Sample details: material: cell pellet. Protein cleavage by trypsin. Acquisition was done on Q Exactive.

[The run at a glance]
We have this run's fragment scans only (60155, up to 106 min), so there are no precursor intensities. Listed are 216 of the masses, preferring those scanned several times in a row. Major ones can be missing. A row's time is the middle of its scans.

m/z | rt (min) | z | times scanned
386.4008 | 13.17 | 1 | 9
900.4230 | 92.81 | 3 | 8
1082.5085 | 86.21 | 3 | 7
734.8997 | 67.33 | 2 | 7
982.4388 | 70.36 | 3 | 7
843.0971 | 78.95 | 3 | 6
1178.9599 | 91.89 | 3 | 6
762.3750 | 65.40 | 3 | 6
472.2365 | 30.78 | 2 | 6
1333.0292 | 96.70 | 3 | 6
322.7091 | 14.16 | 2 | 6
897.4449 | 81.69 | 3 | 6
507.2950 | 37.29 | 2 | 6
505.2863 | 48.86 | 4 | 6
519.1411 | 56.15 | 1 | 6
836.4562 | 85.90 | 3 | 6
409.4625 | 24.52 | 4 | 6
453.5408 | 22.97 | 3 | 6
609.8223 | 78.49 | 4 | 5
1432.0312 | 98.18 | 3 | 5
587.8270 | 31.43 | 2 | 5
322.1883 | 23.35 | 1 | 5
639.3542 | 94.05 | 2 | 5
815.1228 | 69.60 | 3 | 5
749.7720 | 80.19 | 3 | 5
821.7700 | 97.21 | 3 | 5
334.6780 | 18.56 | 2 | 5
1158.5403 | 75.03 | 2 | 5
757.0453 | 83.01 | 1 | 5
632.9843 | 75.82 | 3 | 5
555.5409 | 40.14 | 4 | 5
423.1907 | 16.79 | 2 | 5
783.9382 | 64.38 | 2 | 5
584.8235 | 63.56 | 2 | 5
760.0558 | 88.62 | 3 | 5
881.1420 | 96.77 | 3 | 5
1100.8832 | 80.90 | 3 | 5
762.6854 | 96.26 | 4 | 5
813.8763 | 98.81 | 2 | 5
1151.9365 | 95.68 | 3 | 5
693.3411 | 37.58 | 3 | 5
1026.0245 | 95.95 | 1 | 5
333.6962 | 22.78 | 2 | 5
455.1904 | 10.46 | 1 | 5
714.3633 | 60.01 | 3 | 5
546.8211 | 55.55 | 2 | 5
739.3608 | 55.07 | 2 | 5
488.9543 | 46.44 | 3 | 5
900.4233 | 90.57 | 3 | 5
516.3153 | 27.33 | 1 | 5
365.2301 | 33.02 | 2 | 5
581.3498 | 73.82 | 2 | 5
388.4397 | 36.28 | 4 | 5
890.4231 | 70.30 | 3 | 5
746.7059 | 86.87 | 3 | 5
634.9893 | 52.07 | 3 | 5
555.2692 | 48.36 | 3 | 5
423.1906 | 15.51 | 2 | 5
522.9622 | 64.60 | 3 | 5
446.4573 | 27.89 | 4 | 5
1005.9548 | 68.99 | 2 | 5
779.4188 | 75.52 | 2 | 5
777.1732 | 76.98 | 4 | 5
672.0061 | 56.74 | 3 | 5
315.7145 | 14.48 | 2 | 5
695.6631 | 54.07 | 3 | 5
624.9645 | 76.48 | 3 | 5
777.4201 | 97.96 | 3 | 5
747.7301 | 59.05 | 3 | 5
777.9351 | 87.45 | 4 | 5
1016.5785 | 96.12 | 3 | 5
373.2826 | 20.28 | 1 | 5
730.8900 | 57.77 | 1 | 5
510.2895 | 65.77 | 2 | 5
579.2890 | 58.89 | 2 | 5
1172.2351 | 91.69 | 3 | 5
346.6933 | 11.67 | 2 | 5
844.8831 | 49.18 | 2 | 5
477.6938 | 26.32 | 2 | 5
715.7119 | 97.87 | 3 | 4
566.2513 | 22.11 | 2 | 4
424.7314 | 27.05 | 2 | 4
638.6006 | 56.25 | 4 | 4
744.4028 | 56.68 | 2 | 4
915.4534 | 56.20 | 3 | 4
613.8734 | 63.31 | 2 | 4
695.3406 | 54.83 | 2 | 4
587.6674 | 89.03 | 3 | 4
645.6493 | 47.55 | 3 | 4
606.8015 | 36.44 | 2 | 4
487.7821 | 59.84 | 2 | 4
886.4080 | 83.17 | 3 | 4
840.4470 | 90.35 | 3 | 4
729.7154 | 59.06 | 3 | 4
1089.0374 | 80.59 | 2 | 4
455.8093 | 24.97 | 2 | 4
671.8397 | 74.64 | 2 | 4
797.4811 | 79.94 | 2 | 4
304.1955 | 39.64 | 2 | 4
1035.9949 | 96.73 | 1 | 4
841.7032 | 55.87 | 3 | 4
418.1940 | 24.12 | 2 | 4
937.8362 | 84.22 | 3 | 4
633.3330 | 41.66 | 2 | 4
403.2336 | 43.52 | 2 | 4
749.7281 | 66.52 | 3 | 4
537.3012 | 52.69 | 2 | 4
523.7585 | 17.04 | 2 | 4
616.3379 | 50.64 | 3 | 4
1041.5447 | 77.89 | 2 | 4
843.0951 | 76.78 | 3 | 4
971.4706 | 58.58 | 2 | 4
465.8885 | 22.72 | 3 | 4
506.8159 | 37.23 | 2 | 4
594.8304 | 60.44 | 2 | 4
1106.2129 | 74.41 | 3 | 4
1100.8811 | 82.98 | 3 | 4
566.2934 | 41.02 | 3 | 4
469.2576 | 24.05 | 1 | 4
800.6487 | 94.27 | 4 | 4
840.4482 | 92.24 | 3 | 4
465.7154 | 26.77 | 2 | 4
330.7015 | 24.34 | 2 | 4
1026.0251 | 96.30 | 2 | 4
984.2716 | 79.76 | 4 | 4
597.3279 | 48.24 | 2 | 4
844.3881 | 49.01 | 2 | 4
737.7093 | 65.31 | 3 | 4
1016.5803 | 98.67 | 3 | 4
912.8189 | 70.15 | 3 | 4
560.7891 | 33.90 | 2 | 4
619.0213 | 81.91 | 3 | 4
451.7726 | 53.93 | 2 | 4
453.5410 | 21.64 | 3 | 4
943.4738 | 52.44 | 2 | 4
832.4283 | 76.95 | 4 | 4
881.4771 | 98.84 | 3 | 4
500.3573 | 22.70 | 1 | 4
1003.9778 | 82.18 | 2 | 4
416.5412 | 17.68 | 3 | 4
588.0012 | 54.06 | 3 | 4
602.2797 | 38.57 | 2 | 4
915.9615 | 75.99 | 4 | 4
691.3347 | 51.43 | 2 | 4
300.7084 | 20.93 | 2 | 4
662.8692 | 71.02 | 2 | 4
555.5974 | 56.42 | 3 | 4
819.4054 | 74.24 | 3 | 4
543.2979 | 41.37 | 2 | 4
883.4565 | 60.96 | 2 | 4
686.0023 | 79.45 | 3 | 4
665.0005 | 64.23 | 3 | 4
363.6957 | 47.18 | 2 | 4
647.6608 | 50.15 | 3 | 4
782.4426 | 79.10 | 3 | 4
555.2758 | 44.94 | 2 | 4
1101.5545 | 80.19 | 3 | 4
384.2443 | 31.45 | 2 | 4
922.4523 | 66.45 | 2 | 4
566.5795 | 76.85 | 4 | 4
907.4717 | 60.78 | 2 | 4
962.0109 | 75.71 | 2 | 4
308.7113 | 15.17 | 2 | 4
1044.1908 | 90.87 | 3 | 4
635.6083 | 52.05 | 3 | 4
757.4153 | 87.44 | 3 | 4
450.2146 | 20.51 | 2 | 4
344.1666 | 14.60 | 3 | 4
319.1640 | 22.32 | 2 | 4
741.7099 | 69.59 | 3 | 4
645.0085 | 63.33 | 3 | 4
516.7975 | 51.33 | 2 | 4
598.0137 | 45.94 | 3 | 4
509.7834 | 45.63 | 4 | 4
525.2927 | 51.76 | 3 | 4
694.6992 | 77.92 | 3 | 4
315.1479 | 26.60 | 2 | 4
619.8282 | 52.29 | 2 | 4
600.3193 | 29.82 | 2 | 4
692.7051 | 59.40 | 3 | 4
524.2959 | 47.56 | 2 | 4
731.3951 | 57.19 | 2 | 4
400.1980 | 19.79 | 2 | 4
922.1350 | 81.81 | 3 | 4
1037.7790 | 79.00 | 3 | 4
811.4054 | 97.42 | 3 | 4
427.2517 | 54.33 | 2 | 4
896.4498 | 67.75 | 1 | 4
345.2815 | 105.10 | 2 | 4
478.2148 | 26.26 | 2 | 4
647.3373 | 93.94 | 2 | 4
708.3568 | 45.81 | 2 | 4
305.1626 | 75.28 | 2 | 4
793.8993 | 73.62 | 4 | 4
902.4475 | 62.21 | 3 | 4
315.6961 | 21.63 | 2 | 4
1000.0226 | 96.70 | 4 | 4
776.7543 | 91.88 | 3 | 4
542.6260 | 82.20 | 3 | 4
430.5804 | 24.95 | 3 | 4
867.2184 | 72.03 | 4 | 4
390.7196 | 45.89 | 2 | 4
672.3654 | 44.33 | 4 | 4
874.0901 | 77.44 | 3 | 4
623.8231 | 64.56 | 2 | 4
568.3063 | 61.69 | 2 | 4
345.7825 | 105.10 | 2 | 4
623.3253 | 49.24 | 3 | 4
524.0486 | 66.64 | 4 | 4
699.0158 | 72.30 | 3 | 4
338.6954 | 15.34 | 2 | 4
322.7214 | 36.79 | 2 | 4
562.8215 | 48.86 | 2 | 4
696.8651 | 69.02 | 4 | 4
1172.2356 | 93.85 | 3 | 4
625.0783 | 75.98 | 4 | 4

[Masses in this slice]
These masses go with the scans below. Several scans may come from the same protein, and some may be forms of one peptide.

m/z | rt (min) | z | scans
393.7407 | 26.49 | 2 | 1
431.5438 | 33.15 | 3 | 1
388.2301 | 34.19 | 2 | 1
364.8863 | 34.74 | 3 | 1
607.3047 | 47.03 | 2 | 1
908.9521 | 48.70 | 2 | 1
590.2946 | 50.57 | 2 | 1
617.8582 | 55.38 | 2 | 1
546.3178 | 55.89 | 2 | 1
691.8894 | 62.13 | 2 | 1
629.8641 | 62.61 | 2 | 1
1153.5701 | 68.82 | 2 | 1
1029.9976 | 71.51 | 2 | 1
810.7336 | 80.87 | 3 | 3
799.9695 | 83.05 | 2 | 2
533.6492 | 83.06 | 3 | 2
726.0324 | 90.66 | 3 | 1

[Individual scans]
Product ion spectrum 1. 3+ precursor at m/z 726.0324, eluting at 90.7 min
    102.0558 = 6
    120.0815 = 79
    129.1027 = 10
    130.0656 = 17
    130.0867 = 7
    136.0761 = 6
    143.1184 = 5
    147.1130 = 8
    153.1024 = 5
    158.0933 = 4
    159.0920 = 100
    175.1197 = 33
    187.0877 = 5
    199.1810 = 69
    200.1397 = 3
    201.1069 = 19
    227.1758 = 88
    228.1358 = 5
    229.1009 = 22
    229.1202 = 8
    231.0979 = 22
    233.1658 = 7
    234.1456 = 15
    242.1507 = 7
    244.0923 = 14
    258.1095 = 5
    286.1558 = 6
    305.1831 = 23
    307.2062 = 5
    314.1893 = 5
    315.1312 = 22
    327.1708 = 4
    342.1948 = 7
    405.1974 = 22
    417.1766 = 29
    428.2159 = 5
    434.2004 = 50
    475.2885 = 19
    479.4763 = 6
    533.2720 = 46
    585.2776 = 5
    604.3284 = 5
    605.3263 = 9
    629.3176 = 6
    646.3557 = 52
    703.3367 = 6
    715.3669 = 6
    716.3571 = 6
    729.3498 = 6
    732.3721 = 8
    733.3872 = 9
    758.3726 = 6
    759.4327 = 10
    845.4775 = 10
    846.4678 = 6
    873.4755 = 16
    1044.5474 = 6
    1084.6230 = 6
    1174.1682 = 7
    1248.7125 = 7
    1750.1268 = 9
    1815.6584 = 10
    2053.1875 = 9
Peaks accounted for: none made
Shortlist: not identified
Seems to contain ions of: TEWVELVDSGWNILVGSDR [z=3] - y1 (175.12); b2 (231.10); b3 (417.18); y4 (434.20); y5 (533.27); y6 (646.36); b6 (758.37); y7 (759.43); y8 (873.48)

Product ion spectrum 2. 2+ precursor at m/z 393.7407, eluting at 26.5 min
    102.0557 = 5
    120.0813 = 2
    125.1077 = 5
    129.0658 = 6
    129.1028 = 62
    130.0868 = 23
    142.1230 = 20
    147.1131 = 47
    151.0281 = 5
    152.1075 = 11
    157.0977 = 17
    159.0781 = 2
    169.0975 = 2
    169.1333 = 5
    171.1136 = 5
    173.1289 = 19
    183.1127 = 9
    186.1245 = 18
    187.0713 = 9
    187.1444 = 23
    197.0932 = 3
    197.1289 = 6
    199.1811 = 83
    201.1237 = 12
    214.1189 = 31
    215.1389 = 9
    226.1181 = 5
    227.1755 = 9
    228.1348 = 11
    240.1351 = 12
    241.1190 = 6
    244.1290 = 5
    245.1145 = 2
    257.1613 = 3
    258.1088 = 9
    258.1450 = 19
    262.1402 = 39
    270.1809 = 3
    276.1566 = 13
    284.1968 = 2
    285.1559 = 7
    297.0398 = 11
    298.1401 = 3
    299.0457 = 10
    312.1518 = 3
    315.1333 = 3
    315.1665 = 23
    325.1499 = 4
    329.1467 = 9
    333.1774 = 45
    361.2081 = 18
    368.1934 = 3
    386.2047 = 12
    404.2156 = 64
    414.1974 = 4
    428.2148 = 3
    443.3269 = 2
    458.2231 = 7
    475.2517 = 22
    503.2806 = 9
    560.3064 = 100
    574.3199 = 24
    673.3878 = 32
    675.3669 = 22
Peaks accounted for: y1 +K (147.11); y2 +E (276.16); y3 +G (333.18); y4 +A (404.22); y5 +V (503.28); y6 +G (560.31); y7 +I (673.39); b2 +II (227.18); b3 +G (284.20); y1-H2O (129.10); y1-NH3 (130.09); y2-H2O (258.15); y3-H2O (315.17); y4-H2O (386.20); a2 (199.18); internal-AG (129.07); internal-GV (157.10); internal-GE-CO (159.08); internal-IG (171.11); internal-GE (187.07); internal-GVA (228.13); internal-AGE (258.11); internal-IGV (270.18); internal-GVAG (285.16); Imm-E (102.06)
Shortlist:
1) IIGVAGEK (99%)
From: Methyltransferase domain protein (TPHV1_20091, A0A0B7GSH8, Treponema phagedenis)
Likely interfering peptide: LTVNVDK [z=2] - b2 (215.14); y2 (262.14); y3 (361.21); y4 (475.25); y5 (574.32); y6 (675.37)

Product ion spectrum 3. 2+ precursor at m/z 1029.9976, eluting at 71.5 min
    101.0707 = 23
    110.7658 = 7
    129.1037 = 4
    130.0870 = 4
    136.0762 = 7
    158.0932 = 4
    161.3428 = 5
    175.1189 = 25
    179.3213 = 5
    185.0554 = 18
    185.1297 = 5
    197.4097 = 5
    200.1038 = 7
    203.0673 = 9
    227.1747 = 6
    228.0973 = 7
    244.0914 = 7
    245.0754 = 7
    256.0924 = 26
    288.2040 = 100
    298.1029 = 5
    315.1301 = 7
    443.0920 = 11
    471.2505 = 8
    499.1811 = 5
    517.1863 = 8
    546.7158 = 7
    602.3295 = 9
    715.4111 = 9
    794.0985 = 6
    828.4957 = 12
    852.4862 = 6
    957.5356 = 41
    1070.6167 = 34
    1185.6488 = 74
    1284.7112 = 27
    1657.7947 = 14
Peaks accounted for: y1 +R (175.12); y2 +L (288.20); y5 +QAD (602.33); y6 +I (715.41); y7 +L (828.50); y8 +E (957.54); y9 +I (1070.62); y10 +D (1185.65); y11 +V (1284.71); b2 +DS (203.07); b5 +AQD (517.19); y1-NH3 (158.09); b2-H2O (185.06); b3-H2O (256.09); b5-H2O (499.18); internal-AQ (200.10); internal-LI (227.17); internal-QD (244.09); internal-DE (245.08); internal-AQD (315.13); Imm-Q (101.07)
Shortlist:
1) DSAQDEEVDIELIQADLR (99%)
From: Methyltransferase domain protein (TPHV1_20091, A0A0B7GSH8, Treponema phagedenis)

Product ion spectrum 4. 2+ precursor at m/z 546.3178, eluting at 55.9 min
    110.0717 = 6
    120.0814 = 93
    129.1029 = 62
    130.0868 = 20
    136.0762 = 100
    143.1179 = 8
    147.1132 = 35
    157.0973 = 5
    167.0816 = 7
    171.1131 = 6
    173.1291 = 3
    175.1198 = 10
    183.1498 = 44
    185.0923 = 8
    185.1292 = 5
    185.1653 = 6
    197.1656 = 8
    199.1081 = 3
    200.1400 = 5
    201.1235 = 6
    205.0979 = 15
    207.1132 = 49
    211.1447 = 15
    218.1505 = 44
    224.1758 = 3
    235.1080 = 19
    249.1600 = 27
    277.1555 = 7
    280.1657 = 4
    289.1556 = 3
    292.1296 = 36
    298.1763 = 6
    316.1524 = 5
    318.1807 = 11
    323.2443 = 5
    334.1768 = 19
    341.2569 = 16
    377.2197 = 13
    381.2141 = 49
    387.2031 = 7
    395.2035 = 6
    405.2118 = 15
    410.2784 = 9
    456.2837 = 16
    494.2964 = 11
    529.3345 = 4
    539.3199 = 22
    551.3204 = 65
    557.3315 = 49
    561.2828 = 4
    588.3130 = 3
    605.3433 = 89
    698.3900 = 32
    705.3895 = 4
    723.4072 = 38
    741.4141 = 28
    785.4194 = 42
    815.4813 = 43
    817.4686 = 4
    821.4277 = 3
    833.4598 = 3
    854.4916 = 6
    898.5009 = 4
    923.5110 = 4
Peaks accounted for: y1 +R (175.12); y3 +YG (395.20); y5 +PL (605.34); y7 +PL (815.48); b2 +LY (277.16); y5-NH3 (588.31); a2 (249.16); internal-LYG (334.18); Imm-Y (136.08)
Shortlist:
1) LYPLPLYGR (95%)
From: RNA helicase (TPHV1_40002, A0A0B7GV26, Treponema phagedenis)
Likely interfering peptide: KLVDTPSLSFGLYAK [z=3] - y1 (147.11); y2 (218.15); b3 (341.26); y3 (381.21); b4 (456.28); y4 (494.30); y5 (551.32); b5 (557.33); y6 (698.39); b7 (741.41); y7 (785.42)

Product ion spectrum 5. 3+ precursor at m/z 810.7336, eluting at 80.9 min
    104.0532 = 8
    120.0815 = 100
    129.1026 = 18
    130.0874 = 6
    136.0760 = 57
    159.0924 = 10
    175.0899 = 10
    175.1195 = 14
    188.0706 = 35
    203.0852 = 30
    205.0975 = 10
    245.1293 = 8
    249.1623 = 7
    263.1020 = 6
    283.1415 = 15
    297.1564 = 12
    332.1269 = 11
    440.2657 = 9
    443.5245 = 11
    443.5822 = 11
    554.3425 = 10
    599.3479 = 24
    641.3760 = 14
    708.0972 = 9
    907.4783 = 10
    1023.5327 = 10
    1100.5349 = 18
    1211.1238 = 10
Peaks accounted for: y1 +R (175.12); y5 (554.34); y6 +S (641.38); b2 +MA (203.09); b3 +E (332.13); y4-NH3 (440.27); a2 (175.09); internal-FD (263.10); Imm-M (104.05); Imm-F (120.08)
Shortlist:
1) MAELGIFDFENFDFISPPGKR (90%)
From: RNA helicase (TPHV1_40002, A0A0B7GV26, Treponema phagedenis)

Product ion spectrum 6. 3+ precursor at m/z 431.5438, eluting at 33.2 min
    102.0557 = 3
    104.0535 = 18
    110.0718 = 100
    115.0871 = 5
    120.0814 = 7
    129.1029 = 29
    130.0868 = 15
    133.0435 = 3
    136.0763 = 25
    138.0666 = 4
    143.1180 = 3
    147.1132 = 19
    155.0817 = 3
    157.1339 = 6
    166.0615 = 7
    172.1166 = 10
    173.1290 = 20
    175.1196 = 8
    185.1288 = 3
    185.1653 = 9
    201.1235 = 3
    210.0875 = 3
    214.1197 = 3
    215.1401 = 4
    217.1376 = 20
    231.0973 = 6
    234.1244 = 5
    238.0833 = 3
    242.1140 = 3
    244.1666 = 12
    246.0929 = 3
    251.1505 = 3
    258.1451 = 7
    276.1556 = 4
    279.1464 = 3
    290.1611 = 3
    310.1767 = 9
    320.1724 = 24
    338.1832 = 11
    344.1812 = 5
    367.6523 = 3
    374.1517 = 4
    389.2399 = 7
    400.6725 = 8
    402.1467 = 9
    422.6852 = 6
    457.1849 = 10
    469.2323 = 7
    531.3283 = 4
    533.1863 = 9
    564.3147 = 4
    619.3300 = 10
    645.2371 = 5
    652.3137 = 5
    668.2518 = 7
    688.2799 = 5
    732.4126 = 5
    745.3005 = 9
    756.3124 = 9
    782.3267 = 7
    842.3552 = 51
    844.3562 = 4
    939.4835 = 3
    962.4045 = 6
Peaks accounted for: y1 +K (147.11); y2 +Y (310.18); y5 +SC[+57.0215]M (688.28); y6 +G (745.30); y7 +P (842.36); b2 +IS (201.12); y1-H2O (129.10); y1-NH3 (130.09); a2 (173.13); internal-PG (155.08); internal-PGS (242.11); internal-IH (251.15); internal-SIH-H2O (320.17); internal-SIH (338.18); internal-PGSC[+57.0215] (402.15); internal-PGSC[+57.0215]M (533.19); Imm-M (104.05); Imm-H (110.07); Imm-C(cam) (133.04); Imm-Y (136.08)
Shortlist:
1) ISIHPGSC[+57.0215]MYK (95%)
From: RNA helicase (TPHV1_40002, A0A0B7GV26, Treponema phagedenis)

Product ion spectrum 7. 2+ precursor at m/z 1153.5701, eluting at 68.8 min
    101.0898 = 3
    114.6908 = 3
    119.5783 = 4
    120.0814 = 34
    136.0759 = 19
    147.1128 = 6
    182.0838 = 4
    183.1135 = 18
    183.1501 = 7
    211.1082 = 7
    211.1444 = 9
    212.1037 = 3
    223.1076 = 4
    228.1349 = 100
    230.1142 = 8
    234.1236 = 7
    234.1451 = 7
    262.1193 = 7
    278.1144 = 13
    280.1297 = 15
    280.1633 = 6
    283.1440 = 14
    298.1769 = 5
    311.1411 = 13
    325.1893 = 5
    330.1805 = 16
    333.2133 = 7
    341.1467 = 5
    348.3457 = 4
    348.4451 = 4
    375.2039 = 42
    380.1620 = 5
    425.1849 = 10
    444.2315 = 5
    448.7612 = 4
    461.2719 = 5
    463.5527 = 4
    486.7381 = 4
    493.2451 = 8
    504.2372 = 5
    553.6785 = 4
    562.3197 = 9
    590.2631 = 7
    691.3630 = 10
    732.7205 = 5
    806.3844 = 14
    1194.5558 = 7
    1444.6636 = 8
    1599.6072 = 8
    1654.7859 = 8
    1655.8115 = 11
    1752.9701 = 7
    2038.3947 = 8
Peaks accounted for: y1 +K (147.11); y2 +S (234.15); y3 +V (333.21); y4 +Q (461.27); y5 +T (562.32); y6 +E (691.36); y7 +D (806.38); b2 +LN (228.13); b3 +F (375.20); b2-NH3 (211.11); internal-PL-CO (183.15); internal-PL (211.14); internal-NP (212.10); internal-TQ (230.11); internal-NF-CO (234.12); internal-NF (262.12); internal-YN (278.11); internal-PLS-H2O (280.16); internal-FY-CO (283.14); internal-PLS (298.18); internal-FY (311.14); internal-NPL (325.19); internal-NFY (425.18); Imm-F (120.08); Imm-Y (136.08)
Shortlist:
1) LNFYNPLSYTSSLDETQVSK (99%)
From: RNA helicase (TPHV1_40002, A0A0B7GV26, Treponema phagedenis)

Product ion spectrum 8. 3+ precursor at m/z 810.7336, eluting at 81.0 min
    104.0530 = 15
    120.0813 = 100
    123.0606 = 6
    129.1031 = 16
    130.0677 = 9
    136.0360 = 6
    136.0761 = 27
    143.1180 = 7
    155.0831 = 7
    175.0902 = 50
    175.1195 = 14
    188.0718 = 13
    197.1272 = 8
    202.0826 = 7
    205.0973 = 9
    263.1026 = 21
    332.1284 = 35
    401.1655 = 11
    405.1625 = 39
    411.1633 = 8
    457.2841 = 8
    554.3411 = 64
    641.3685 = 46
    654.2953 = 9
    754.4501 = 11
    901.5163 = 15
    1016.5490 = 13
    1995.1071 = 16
The same precursor as scan 5 and at about the same time. Shared peaks include that scan's b3, y1, y5 and y6.
Peaks accounted for: y1 +R (175.12); y4 +PGK (457.28); y5 +P (554.34); y6 +S (641.37); y7 +I (754.45); y8 +F (901.52); y9 +D (1016.55); b3 +MAE (332.13); a2 (175.09); internal-FD (263.10); Imm-M (104.05); Imm-F (120.08)
Shortlist:
1) MAELGIFDFENFDFISPPGKR (90%)
From: RNA helicase (TPHV1_40002, A0A0B7GV26, Treponema phagedenis)

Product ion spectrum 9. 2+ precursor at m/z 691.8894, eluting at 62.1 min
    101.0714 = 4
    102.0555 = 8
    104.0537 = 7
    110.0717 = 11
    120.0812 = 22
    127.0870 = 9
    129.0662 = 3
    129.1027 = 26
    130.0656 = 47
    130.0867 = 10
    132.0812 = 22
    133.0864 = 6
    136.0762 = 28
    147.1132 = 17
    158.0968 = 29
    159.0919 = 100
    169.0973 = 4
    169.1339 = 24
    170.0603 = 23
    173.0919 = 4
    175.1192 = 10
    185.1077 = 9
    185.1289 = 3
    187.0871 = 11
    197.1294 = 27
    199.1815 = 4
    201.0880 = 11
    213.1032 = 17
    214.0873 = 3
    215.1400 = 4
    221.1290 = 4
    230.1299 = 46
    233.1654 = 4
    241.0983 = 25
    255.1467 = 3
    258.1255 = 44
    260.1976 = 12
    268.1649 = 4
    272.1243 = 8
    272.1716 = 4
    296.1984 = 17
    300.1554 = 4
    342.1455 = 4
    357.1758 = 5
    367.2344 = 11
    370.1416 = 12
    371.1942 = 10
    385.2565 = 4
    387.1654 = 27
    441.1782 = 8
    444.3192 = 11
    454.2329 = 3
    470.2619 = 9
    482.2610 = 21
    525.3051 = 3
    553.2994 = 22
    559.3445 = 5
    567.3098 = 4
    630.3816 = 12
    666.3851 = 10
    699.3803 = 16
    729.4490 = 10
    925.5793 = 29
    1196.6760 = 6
Peaks accounted for: y1 +K (147.11); y2 +L (260.20); y4 +AL (444.32); y5 +D (559.34); y6 +A (630.38); y7 +V (729.45); y9 +PV (925.58); y12 +AEA (1196.68); b2 +WA (258.13); b3 +E (387.17); y1-H2O (129.10); y1-NH3 (130.09); a2 (230.13); internal-APV (268.16); internal-AEA (272.12); internal-PVV (296.20); internal-DAL (300.16); internal-VADA (357.18); internal-APVV (367.23); internal-ADAL (371.19); internal-PVVAD (482.26); internal-PVVADA (553.30); Imm-E (102.06); Imm-W (159.09)
Shortlist:
1) WAEAPVVADALLK (99%)
From: Methyltransferase domain protein (TPHV1_20091, A0A0B7GSH8, Treponema phagedenis)

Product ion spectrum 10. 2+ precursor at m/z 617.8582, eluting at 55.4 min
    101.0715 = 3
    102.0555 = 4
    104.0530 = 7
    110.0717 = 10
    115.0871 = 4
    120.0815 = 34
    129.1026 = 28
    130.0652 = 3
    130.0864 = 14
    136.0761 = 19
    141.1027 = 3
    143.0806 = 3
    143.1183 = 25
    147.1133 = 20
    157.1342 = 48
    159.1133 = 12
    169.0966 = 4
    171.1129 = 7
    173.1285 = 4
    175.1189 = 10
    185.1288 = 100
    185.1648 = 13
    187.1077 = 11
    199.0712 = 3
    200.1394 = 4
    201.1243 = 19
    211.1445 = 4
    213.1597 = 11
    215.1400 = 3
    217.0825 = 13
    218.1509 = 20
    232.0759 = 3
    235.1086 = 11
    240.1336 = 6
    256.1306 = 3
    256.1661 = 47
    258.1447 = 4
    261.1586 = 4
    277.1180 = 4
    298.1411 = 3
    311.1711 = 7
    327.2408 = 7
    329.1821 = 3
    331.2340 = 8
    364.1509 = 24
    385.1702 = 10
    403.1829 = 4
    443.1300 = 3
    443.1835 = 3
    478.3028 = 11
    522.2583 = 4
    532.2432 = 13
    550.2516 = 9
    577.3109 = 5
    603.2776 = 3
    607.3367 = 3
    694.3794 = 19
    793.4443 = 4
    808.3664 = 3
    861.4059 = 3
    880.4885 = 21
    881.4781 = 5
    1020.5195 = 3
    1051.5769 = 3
Peaks accounted for: y1 +K (147.11); y2 +A (218.15); y3 +I (331.23); y4 +F (478.30); y6 +SE (694.38); y7 +V (793.44); y8 +S (880.49); b2 +IA (185.13); b3 +A (256.17); y1-H2O (129.10); y1-NH3 (130.09); y2-H2O (200.14); y2-NH3 (201.12); a2 (157.13); internal-AA-CO (115.09); internal-AA (143.08); internal-AV-CO (143.12); internal-VS-CO (159.11); internal-VS-H2O (169.10); internal-AV (171.11); internal-VS (187.11); internal-SE-H2O (199.07); internal-SE (217.08); internal-AVS-H2O (240.13); internal-AVS (258.14); internal-FI (261.16); internal-EF (277.12); internal-AAVS (329.18); internal-SEF (364.15); internal-SVSE (403.18); Imm-E (102.06); Imm-F (120.08)
Shortlist:
1) IAAVSVSEFIAK (99%)
From: RNA helicase (TPHV1_40002, A0A0B7GV26, Treponema phagedenis)

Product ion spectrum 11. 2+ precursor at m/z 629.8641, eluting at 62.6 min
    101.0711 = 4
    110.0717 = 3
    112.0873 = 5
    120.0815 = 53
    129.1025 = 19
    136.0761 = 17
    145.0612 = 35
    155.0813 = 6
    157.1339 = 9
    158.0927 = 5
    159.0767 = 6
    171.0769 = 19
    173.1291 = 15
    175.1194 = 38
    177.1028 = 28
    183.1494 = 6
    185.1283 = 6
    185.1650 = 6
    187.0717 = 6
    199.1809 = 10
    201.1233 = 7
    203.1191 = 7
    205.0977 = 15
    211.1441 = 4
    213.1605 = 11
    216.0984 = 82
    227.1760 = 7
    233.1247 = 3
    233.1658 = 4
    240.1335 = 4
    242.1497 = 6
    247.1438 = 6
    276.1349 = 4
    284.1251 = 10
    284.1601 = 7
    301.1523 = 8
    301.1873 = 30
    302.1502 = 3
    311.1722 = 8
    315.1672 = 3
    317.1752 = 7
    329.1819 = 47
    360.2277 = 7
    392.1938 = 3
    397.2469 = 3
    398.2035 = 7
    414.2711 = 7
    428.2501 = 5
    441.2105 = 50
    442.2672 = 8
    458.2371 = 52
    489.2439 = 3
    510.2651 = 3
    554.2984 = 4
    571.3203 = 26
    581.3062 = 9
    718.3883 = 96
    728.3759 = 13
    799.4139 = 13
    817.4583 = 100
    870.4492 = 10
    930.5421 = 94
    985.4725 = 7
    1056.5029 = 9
Peaks accounted for: y1 +R (175.12); y4 +PGE (458.24); y5 +L (571.32); y6 +F (718.39); y7 +V (817.46); y8 +L (930.54); b2 +SG (145.06); b3 +A (216.10); b4 +I (329.18); b5 +L (442.27); y1-NH3 (158.09); y4-NH3 (441.21); y5-NH3 (554.30); b4-H2O (311.17); a4 (301.19); a5 (414.27); internal-PG (155.08); internal-AI-CO (157.13); internal-GE-CO (159.08); internal-LP-CO (183.15); internal-AI (185.13); internal-LV-CO (185.17); internal-GE (187.07); internal-IL-CO (199.18); internal-LP (211.14); internal-LV (213.16); internal-IL (227.18); internal-GAI (242.15); internal-VF (247.14); internal-PGE (284.13); internal-LVF (360.23); Imm-R-NH3 (112.09); Imm-F (120.08)
Shortlist:
1) SGAILVFLPGER (99%)
From: RNA helicase (TPHV1_40002, A0A0B7GV26, Treponema phagedenis)
Likely interfering peptide: GFADAAFATFSR [z=2] - b2 (205.10); b3 (276.13); y4 (510.27); y5 (581.31); y6 (728.38); y7 (799.41); y8 (870.45); y9 (985.47)

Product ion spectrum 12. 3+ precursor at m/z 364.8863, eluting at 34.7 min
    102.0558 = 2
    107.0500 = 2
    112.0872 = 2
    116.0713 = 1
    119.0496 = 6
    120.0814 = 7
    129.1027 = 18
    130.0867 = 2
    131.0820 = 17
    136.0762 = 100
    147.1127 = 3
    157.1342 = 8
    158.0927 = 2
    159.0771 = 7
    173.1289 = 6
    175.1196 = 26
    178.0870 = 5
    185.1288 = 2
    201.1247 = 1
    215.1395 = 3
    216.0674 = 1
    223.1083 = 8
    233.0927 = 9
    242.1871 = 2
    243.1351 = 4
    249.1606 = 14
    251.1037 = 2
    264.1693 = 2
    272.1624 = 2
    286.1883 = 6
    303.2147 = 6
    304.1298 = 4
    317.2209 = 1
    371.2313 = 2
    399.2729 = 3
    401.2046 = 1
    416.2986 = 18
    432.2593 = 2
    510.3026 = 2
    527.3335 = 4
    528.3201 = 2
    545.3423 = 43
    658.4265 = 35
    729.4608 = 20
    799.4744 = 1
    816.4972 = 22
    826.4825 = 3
Peaks accounted for: y1 +R (175.12); y2 +K (303.21); y3 +L (416.30); y4 +E (545.34); y5 +I (658.43); y6 +A (729.46); y7 +S (816.50); y1-NH3 (158.09); y2-NH3 (286.19); y3-NH3 (399.27); y4-H2O (527.33); y4-NH3 (528.32); y4-H2O²⁺ (264.17); y7-NH3 (799.47); a2 (249.16); internal-SA-CO (131.08); internal-AI-CO (157.13); internal-SA (159.08); internal-AI (185.13); internal-IE-CO (215.14); internal-YS-CO (223.11); internal-YS-H2O (233.09); internal-LK (242.19); internal-IE (243.14); internal-YS (251.10); internal-SAI (272.16); internal-ELK (371.23); internal-SAIE (401.20); Imm-E (102.06); Imm-R-NH3 (112.09); Imm-Y (136.08)
Shortlist:
1) LYSAIELKR (99%)
From: Methyltransferase domain protein (TPHV1_20091, A0A0B7GSH8, Treponema phagedenis)

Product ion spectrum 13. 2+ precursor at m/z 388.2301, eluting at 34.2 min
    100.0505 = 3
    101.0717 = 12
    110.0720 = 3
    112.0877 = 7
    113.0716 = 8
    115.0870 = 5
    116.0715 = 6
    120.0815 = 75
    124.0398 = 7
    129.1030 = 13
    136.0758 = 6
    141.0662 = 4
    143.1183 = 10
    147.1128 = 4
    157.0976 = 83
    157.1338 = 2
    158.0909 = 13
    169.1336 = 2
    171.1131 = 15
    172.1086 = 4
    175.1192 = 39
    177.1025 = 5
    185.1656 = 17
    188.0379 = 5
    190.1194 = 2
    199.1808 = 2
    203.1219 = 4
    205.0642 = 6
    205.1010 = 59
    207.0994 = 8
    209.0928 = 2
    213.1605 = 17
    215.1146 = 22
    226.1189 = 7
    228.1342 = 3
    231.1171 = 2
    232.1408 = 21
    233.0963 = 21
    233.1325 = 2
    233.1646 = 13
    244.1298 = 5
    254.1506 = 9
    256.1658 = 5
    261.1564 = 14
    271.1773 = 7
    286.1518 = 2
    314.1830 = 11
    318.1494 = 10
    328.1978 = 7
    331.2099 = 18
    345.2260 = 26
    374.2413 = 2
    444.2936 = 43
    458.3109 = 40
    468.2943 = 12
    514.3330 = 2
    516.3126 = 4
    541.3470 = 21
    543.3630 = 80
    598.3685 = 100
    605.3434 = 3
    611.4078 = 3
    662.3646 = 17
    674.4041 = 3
Peaks accounted for: y1 +R (175.12); y2 +G (232.14); y3 +V (331.21); y4 +L (444.29); y5 +V (543.36); y6 +M (674.40); b2 +TM (233.10); y1-NH3 (158.09); y2-NH3 (215.11); y3-NH3 (314.18); a2 (205.10); Imm-R-NH3 (112.09)
Shortlist:
1) TMVLVGR (99%)
From: Methyltransferase domain protein (TPHV1_20091, A0A0B7GSH8, Treponema phagedenis)

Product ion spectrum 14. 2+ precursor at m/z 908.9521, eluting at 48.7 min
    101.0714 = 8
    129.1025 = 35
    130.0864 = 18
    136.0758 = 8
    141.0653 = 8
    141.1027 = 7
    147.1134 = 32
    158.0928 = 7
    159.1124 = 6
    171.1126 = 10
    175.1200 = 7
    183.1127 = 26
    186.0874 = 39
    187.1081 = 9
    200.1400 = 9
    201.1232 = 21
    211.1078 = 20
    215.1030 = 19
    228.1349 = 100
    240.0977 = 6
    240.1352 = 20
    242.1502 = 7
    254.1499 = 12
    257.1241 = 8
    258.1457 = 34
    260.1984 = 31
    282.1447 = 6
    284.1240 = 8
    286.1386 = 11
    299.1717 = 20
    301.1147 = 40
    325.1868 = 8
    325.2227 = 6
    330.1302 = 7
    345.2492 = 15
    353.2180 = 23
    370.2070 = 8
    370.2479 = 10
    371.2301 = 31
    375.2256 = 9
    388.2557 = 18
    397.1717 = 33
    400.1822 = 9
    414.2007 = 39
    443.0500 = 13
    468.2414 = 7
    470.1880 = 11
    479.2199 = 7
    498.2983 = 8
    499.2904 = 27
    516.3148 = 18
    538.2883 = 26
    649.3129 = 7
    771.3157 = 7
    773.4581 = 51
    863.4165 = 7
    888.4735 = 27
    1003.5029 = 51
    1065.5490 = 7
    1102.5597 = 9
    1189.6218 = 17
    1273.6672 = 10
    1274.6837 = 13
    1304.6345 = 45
Peaks accounted for: y1 +K (147.11); y2 +L (260.20); y3 +Q (388.26); y4 +Q (516.31); y7 +GSL (773.46); y8 +D (888.47); y9 +D (1003.50); y10 +V (1102.56); y11 +S (1189.62); y12 +D (1304.63); b2 +LN (228.13); b3 +A (299.17); b4 +D (414.20); y1-H2O (129.10); y1-NH3 (130.09); y3-H2O (370.25); y3-NH3 (371.23); y4-NH3 (499.29); b2-NH3 (211.11); b3-NH3 (282.14); b4-NH3 (397.17); a2 (200.14); internal-NA-CO (158.09); internal-SV-CO (159.11); internal-SL-H2O (183.11); internal-NA (186.09); internal-SV (187.11); internal-SL (201.12); internal-DV (215.10); internal-GSL-H2O (240.14); internal-LQ (242.15); internal-QQ (257.12); internal-GSL (258.15); internal-ADV (286.14); internal-NAD (301.11); internal-DVD (330.13); internal-LQQ (370.21); internal-NADV (400.18); Imm-Q (101.07)
Shortlist:
1) LNADVDSVDDGSLQQLK (99%)
From: RNA helicase (TPHV1_40002, A0A0B7GV26, Treponema phagedenis)

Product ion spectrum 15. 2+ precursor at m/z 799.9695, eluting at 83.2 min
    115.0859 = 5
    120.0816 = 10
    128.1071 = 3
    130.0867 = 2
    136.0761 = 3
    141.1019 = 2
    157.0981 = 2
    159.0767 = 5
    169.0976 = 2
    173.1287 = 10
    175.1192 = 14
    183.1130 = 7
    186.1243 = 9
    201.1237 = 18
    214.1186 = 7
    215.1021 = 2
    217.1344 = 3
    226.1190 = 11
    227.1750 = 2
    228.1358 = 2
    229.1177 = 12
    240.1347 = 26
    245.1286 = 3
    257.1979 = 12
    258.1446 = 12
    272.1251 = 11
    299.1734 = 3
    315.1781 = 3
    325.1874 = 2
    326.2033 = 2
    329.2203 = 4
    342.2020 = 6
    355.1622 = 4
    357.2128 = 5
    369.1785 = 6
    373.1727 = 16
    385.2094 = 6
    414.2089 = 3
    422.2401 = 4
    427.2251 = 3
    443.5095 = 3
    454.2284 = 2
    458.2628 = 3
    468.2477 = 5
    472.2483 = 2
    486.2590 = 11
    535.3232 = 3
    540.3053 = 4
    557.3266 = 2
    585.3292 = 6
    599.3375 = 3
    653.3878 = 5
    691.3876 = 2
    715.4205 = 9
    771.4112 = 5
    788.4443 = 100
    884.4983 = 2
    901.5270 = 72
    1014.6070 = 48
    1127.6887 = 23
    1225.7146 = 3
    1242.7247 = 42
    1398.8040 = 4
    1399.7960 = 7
Peaks accounted for: y1 +R (175.12); y6 (691.39); y7 +P (788.44); y8 +L (901.53); y9 +I (1014.61); y10 +L (1127.69); y11 +D (1242.72); y13 +GV (1398.80); b2 +VT (201.12); b3 +G (258.14); b4 +V (357.21); b5 +D (472.25); b6 +L (585.33); y4-NH3 (414.21); y7-NH3 (771.41); y8-NH3 (884.50); y11-NH3 (1225.71); b2-H2O (183.11); b3-H2O (240.13); b5-H2O (454.23); a2 (173.13); a4 (329.22); a6 (557.33); internal-GV (157.10); internal-TG (159.08); internal-VD (215.10); internal-PF-CO (217.13); internal-LI (227.18); internal-LN (228.14); internal-DL (229.12); internal-PF (245.13); internal-GVD (272.13); internal-LNA (299.17); internal-DLI (342.20); internal-TGVD (373.17); internal-GVDL (385.21); Imm-F (120.08)
Shortlist:
1) VTGVDLILPFLNAAR (99%)
From: Methyltransferase domain protein (TPHV1_20091, A0A0B7GSH8, Treponema phagedenis)

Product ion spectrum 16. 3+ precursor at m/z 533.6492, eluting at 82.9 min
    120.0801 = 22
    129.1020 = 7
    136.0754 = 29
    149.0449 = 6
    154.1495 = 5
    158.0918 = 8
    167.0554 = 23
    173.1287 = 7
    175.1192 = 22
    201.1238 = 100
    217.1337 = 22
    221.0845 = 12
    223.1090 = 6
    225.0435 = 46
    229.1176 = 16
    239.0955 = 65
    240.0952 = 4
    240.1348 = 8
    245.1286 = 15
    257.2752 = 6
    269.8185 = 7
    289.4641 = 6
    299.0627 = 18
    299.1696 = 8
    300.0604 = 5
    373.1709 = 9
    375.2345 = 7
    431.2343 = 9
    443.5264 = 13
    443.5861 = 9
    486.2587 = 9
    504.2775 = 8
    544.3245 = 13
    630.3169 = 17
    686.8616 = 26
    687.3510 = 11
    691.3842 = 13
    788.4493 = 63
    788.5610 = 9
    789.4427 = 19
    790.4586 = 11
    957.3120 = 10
Same neutral mass as scan 15, in a different charge state and at about the same time. The peaks in common include scan 15's b2, y1, y6 and y7.
Peaks accounted for: y1 +R (175.12); y4 +NAA (431.23); y5 +L (544.32); y6 +F (691.38); y7 +P (788.45); b2 +VT (201.12); y1-NH3 (158.09); b3-H2O (240.13); a2 (173.13); internal-LNA (299.17); internal-TGVD (373.17); Imm-F (120.08)
Shortlist:
1) VTGVDLILPFLNAAR (90%)
From: Methyltransferase domain protein (TPHV1_20091, A0A0B7GSH8, Treponema phagedenis)

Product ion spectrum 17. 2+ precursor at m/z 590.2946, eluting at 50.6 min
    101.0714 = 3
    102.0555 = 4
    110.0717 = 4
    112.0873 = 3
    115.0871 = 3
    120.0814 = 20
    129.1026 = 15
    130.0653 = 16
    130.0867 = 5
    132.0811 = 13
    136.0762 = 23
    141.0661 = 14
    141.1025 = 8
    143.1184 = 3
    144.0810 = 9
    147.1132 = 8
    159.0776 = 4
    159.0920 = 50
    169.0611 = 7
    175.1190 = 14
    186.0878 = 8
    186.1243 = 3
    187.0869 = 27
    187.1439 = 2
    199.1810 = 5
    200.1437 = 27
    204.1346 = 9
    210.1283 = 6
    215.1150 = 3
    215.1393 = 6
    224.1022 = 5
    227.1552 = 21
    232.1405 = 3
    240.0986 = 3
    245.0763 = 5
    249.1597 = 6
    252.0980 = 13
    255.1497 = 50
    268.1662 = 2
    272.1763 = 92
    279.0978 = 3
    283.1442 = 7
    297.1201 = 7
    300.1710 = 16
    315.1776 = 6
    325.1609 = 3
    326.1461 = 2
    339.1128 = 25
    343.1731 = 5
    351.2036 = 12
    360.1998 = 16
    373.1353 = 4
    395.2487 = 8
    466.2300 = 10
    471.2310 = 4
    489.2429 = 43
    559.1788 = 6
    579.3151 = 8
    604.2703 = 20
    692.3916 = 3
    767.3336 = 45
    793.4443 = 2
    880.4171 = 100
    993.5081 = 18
Peaks accounted for: y1 +R (175.12); y2 +G (232.14); y3 +Q (360.20); y4 +E (489.24); y5 +D (604.27); y6 +Y (767.33); y7 +L (880.42); y8 +I (993.51); b2 +WI (300.17); y2-NH3 (215.12); y3-NH3 (343.17); y4-H2O (471.23); b3-H2O (395.25); a2 (272.18); internal-QG (186.09); internal-DE (245.08); internal-YD (279.10); internal-DEQ (373.14); Imm-Q (101.07); Imm-E (102.06); Imm-R-NH3 (112.09); Imm-Y (136.08); Imm-W (159.09)
Shortlist:
1) WILYDEQGR (99%)
From: Methyltransferase domain protein (TPHV1_20091, A0A0B7GSH8, Treponema phagedenis)

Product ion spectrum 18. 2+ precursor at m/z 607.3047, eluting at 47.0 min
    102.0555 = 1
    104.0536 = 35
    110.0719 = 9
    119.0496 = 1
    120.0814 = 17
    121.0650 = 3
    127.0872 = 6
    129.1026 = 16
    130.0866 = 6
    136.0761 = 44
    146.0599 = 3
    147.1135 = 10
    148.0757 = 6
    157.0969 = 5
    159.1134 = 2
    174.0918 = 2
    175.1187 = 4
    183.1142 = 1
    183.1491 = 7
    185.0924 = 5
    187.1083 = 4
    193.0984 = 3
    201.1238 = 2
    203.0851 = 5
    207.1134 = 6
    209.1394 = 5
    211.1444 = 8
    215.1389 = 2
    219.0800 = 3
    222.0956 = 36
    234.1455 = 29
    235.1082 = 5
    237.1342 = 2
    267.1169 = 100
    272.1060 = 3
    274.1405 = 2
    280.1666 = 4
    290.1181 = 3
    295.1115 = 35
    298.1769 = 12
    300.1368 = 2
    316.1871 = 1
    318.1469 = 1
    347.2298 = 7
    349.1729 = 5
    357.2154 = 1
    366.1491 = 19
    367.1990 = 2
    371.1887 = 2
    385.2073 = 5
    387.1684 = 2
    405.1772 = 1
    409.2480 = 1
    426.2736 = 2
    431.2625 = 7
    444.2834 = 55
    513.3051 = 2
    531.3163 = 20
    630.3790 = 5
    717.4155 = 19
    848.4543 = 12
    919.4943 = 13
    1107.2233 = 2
Peaks accounted for: y1 +K (147.11); y2 +S (234.15); y3 +L (347.23); y4 +P (444.28); y5 +S (531.32); y6 +V (630.38); y7 +S (717.42); y8 +M (848.45); y9 +A (919.49); b2 +MY (295.11); b3 +A (366.15); y1-H2O (129.10); y1-NH3 (130.09); y4-H2O (426.27); y5-H2O (513.31); a2 (267.12); internal-SP-CO (157.10); internal-SV-CO (159.11); internal-LS-H2O (183.11); internal-PL-CO (183.15); internal-SP (185.09); internal-SV (187.11); internal-LS (201.12); internal-AM (203.09); internal-YA-CO (207.11); internal-PL (211.14); internal-MS (219.08); internal-YA (235.11); internal-AMS-H2O (272.11); internal-SVS (274.14); internal-SPL-H2O (280.17); internal-AMS (290.12); internal-SPL (298.18); internal-MSV-H2O (300.14); internal-MSV (318.15); internal-SPLS (385.21); Imm-M (104.05); Imm-Y (136.08)
Shortlist:
1) MYAMSVSPLSK (99%)
From: RNA helicase (TPHV1_40002, A0A0B7GV26, Treponema phagedenis)

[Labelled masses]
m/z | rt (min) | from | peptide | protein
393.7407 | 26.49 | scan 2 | IIGVAGEK | Methyltransferase domain protein (A0A0B7GSH8)
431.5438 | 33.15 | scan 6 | ISIHPGSC[+57.0215]MYK | RNA helicase (A0A0B7GV26)
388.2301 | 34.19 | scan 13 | TMVLVGR | Methyltransferase domain protein (A0A0B7GSH8)
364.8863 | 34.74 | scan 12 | LYSAIELKR | Methyltransferase domain protein (A0A0B7GSH8)
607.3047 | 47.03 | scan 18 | MYAMSVSPLSK | RNA helicase (A0A0B7GV26)
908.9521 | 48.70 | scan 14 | LNADVDSVDDGSLQQLK | RNA helicase (A0A0B7GV26)
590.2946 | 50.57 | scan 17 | WILYDEQGR | Methyltransferase domain protein (A0A0B7GSH8)
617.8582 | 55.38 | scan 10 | IAAVSVSEFIAK | RNA helicase (A0A0B7GV26)
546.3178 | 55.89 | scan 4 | LYPLPLYGR | RNA helicase (A0A0B7GV26)
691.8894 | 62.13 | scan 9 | WAEAPVVADALLK | Methyltransferase domain protein (A0A0B7GSH8)
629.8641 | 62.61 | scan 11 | SGAILVFLPGER | RNA helicase (A0A0B7GV26)
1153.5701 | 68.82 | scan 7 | LNFYNPLSYTSSLDETQVSK | RNA helicase (A0A0B7GV26)
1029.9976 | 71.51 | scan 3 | DSAQDEEVDIELIQADLR | Methyltransferase domain protein (A0A0B7GSH8)
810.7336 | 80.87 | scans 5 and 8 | MAELGIFDFENFDFISPPGKR | RNA helicase (A0A0B7GV26)
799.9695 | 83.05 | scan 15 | VTGVDLILPFLNAAR | Methyltransferase domain protein (A0A0B7GSH8)
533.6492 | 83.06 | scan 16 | VTGVDLILPFLNAAR | Methyltransferase domain protein (A0A0B7GSH8)
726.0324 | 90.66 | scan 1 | not assigned | -

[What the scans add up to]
- Scans 2, 3, 9, 12, 13, 15, 16 and 17: 7 peptides of Methyltransferase domain protein (TPHV1_20091, A0A0B7GSH8, Treponema phagedenis). These scans cover residues 49-69, 96-128, 216-224, 234-242 and 269-275 of its 276 residues.
- Scans 4, 5, 6, 7, 8, 10, 11, 14 and 18: 8 peptides of RNA helicase (TPHV1_40002, A0A0B7GV26, Treponema phagedenis). These scans cover residues 63-74, 225-236, 254-262, 309-328, 378-398, 579-589, 606-616 and 692-708 of its 844 residues.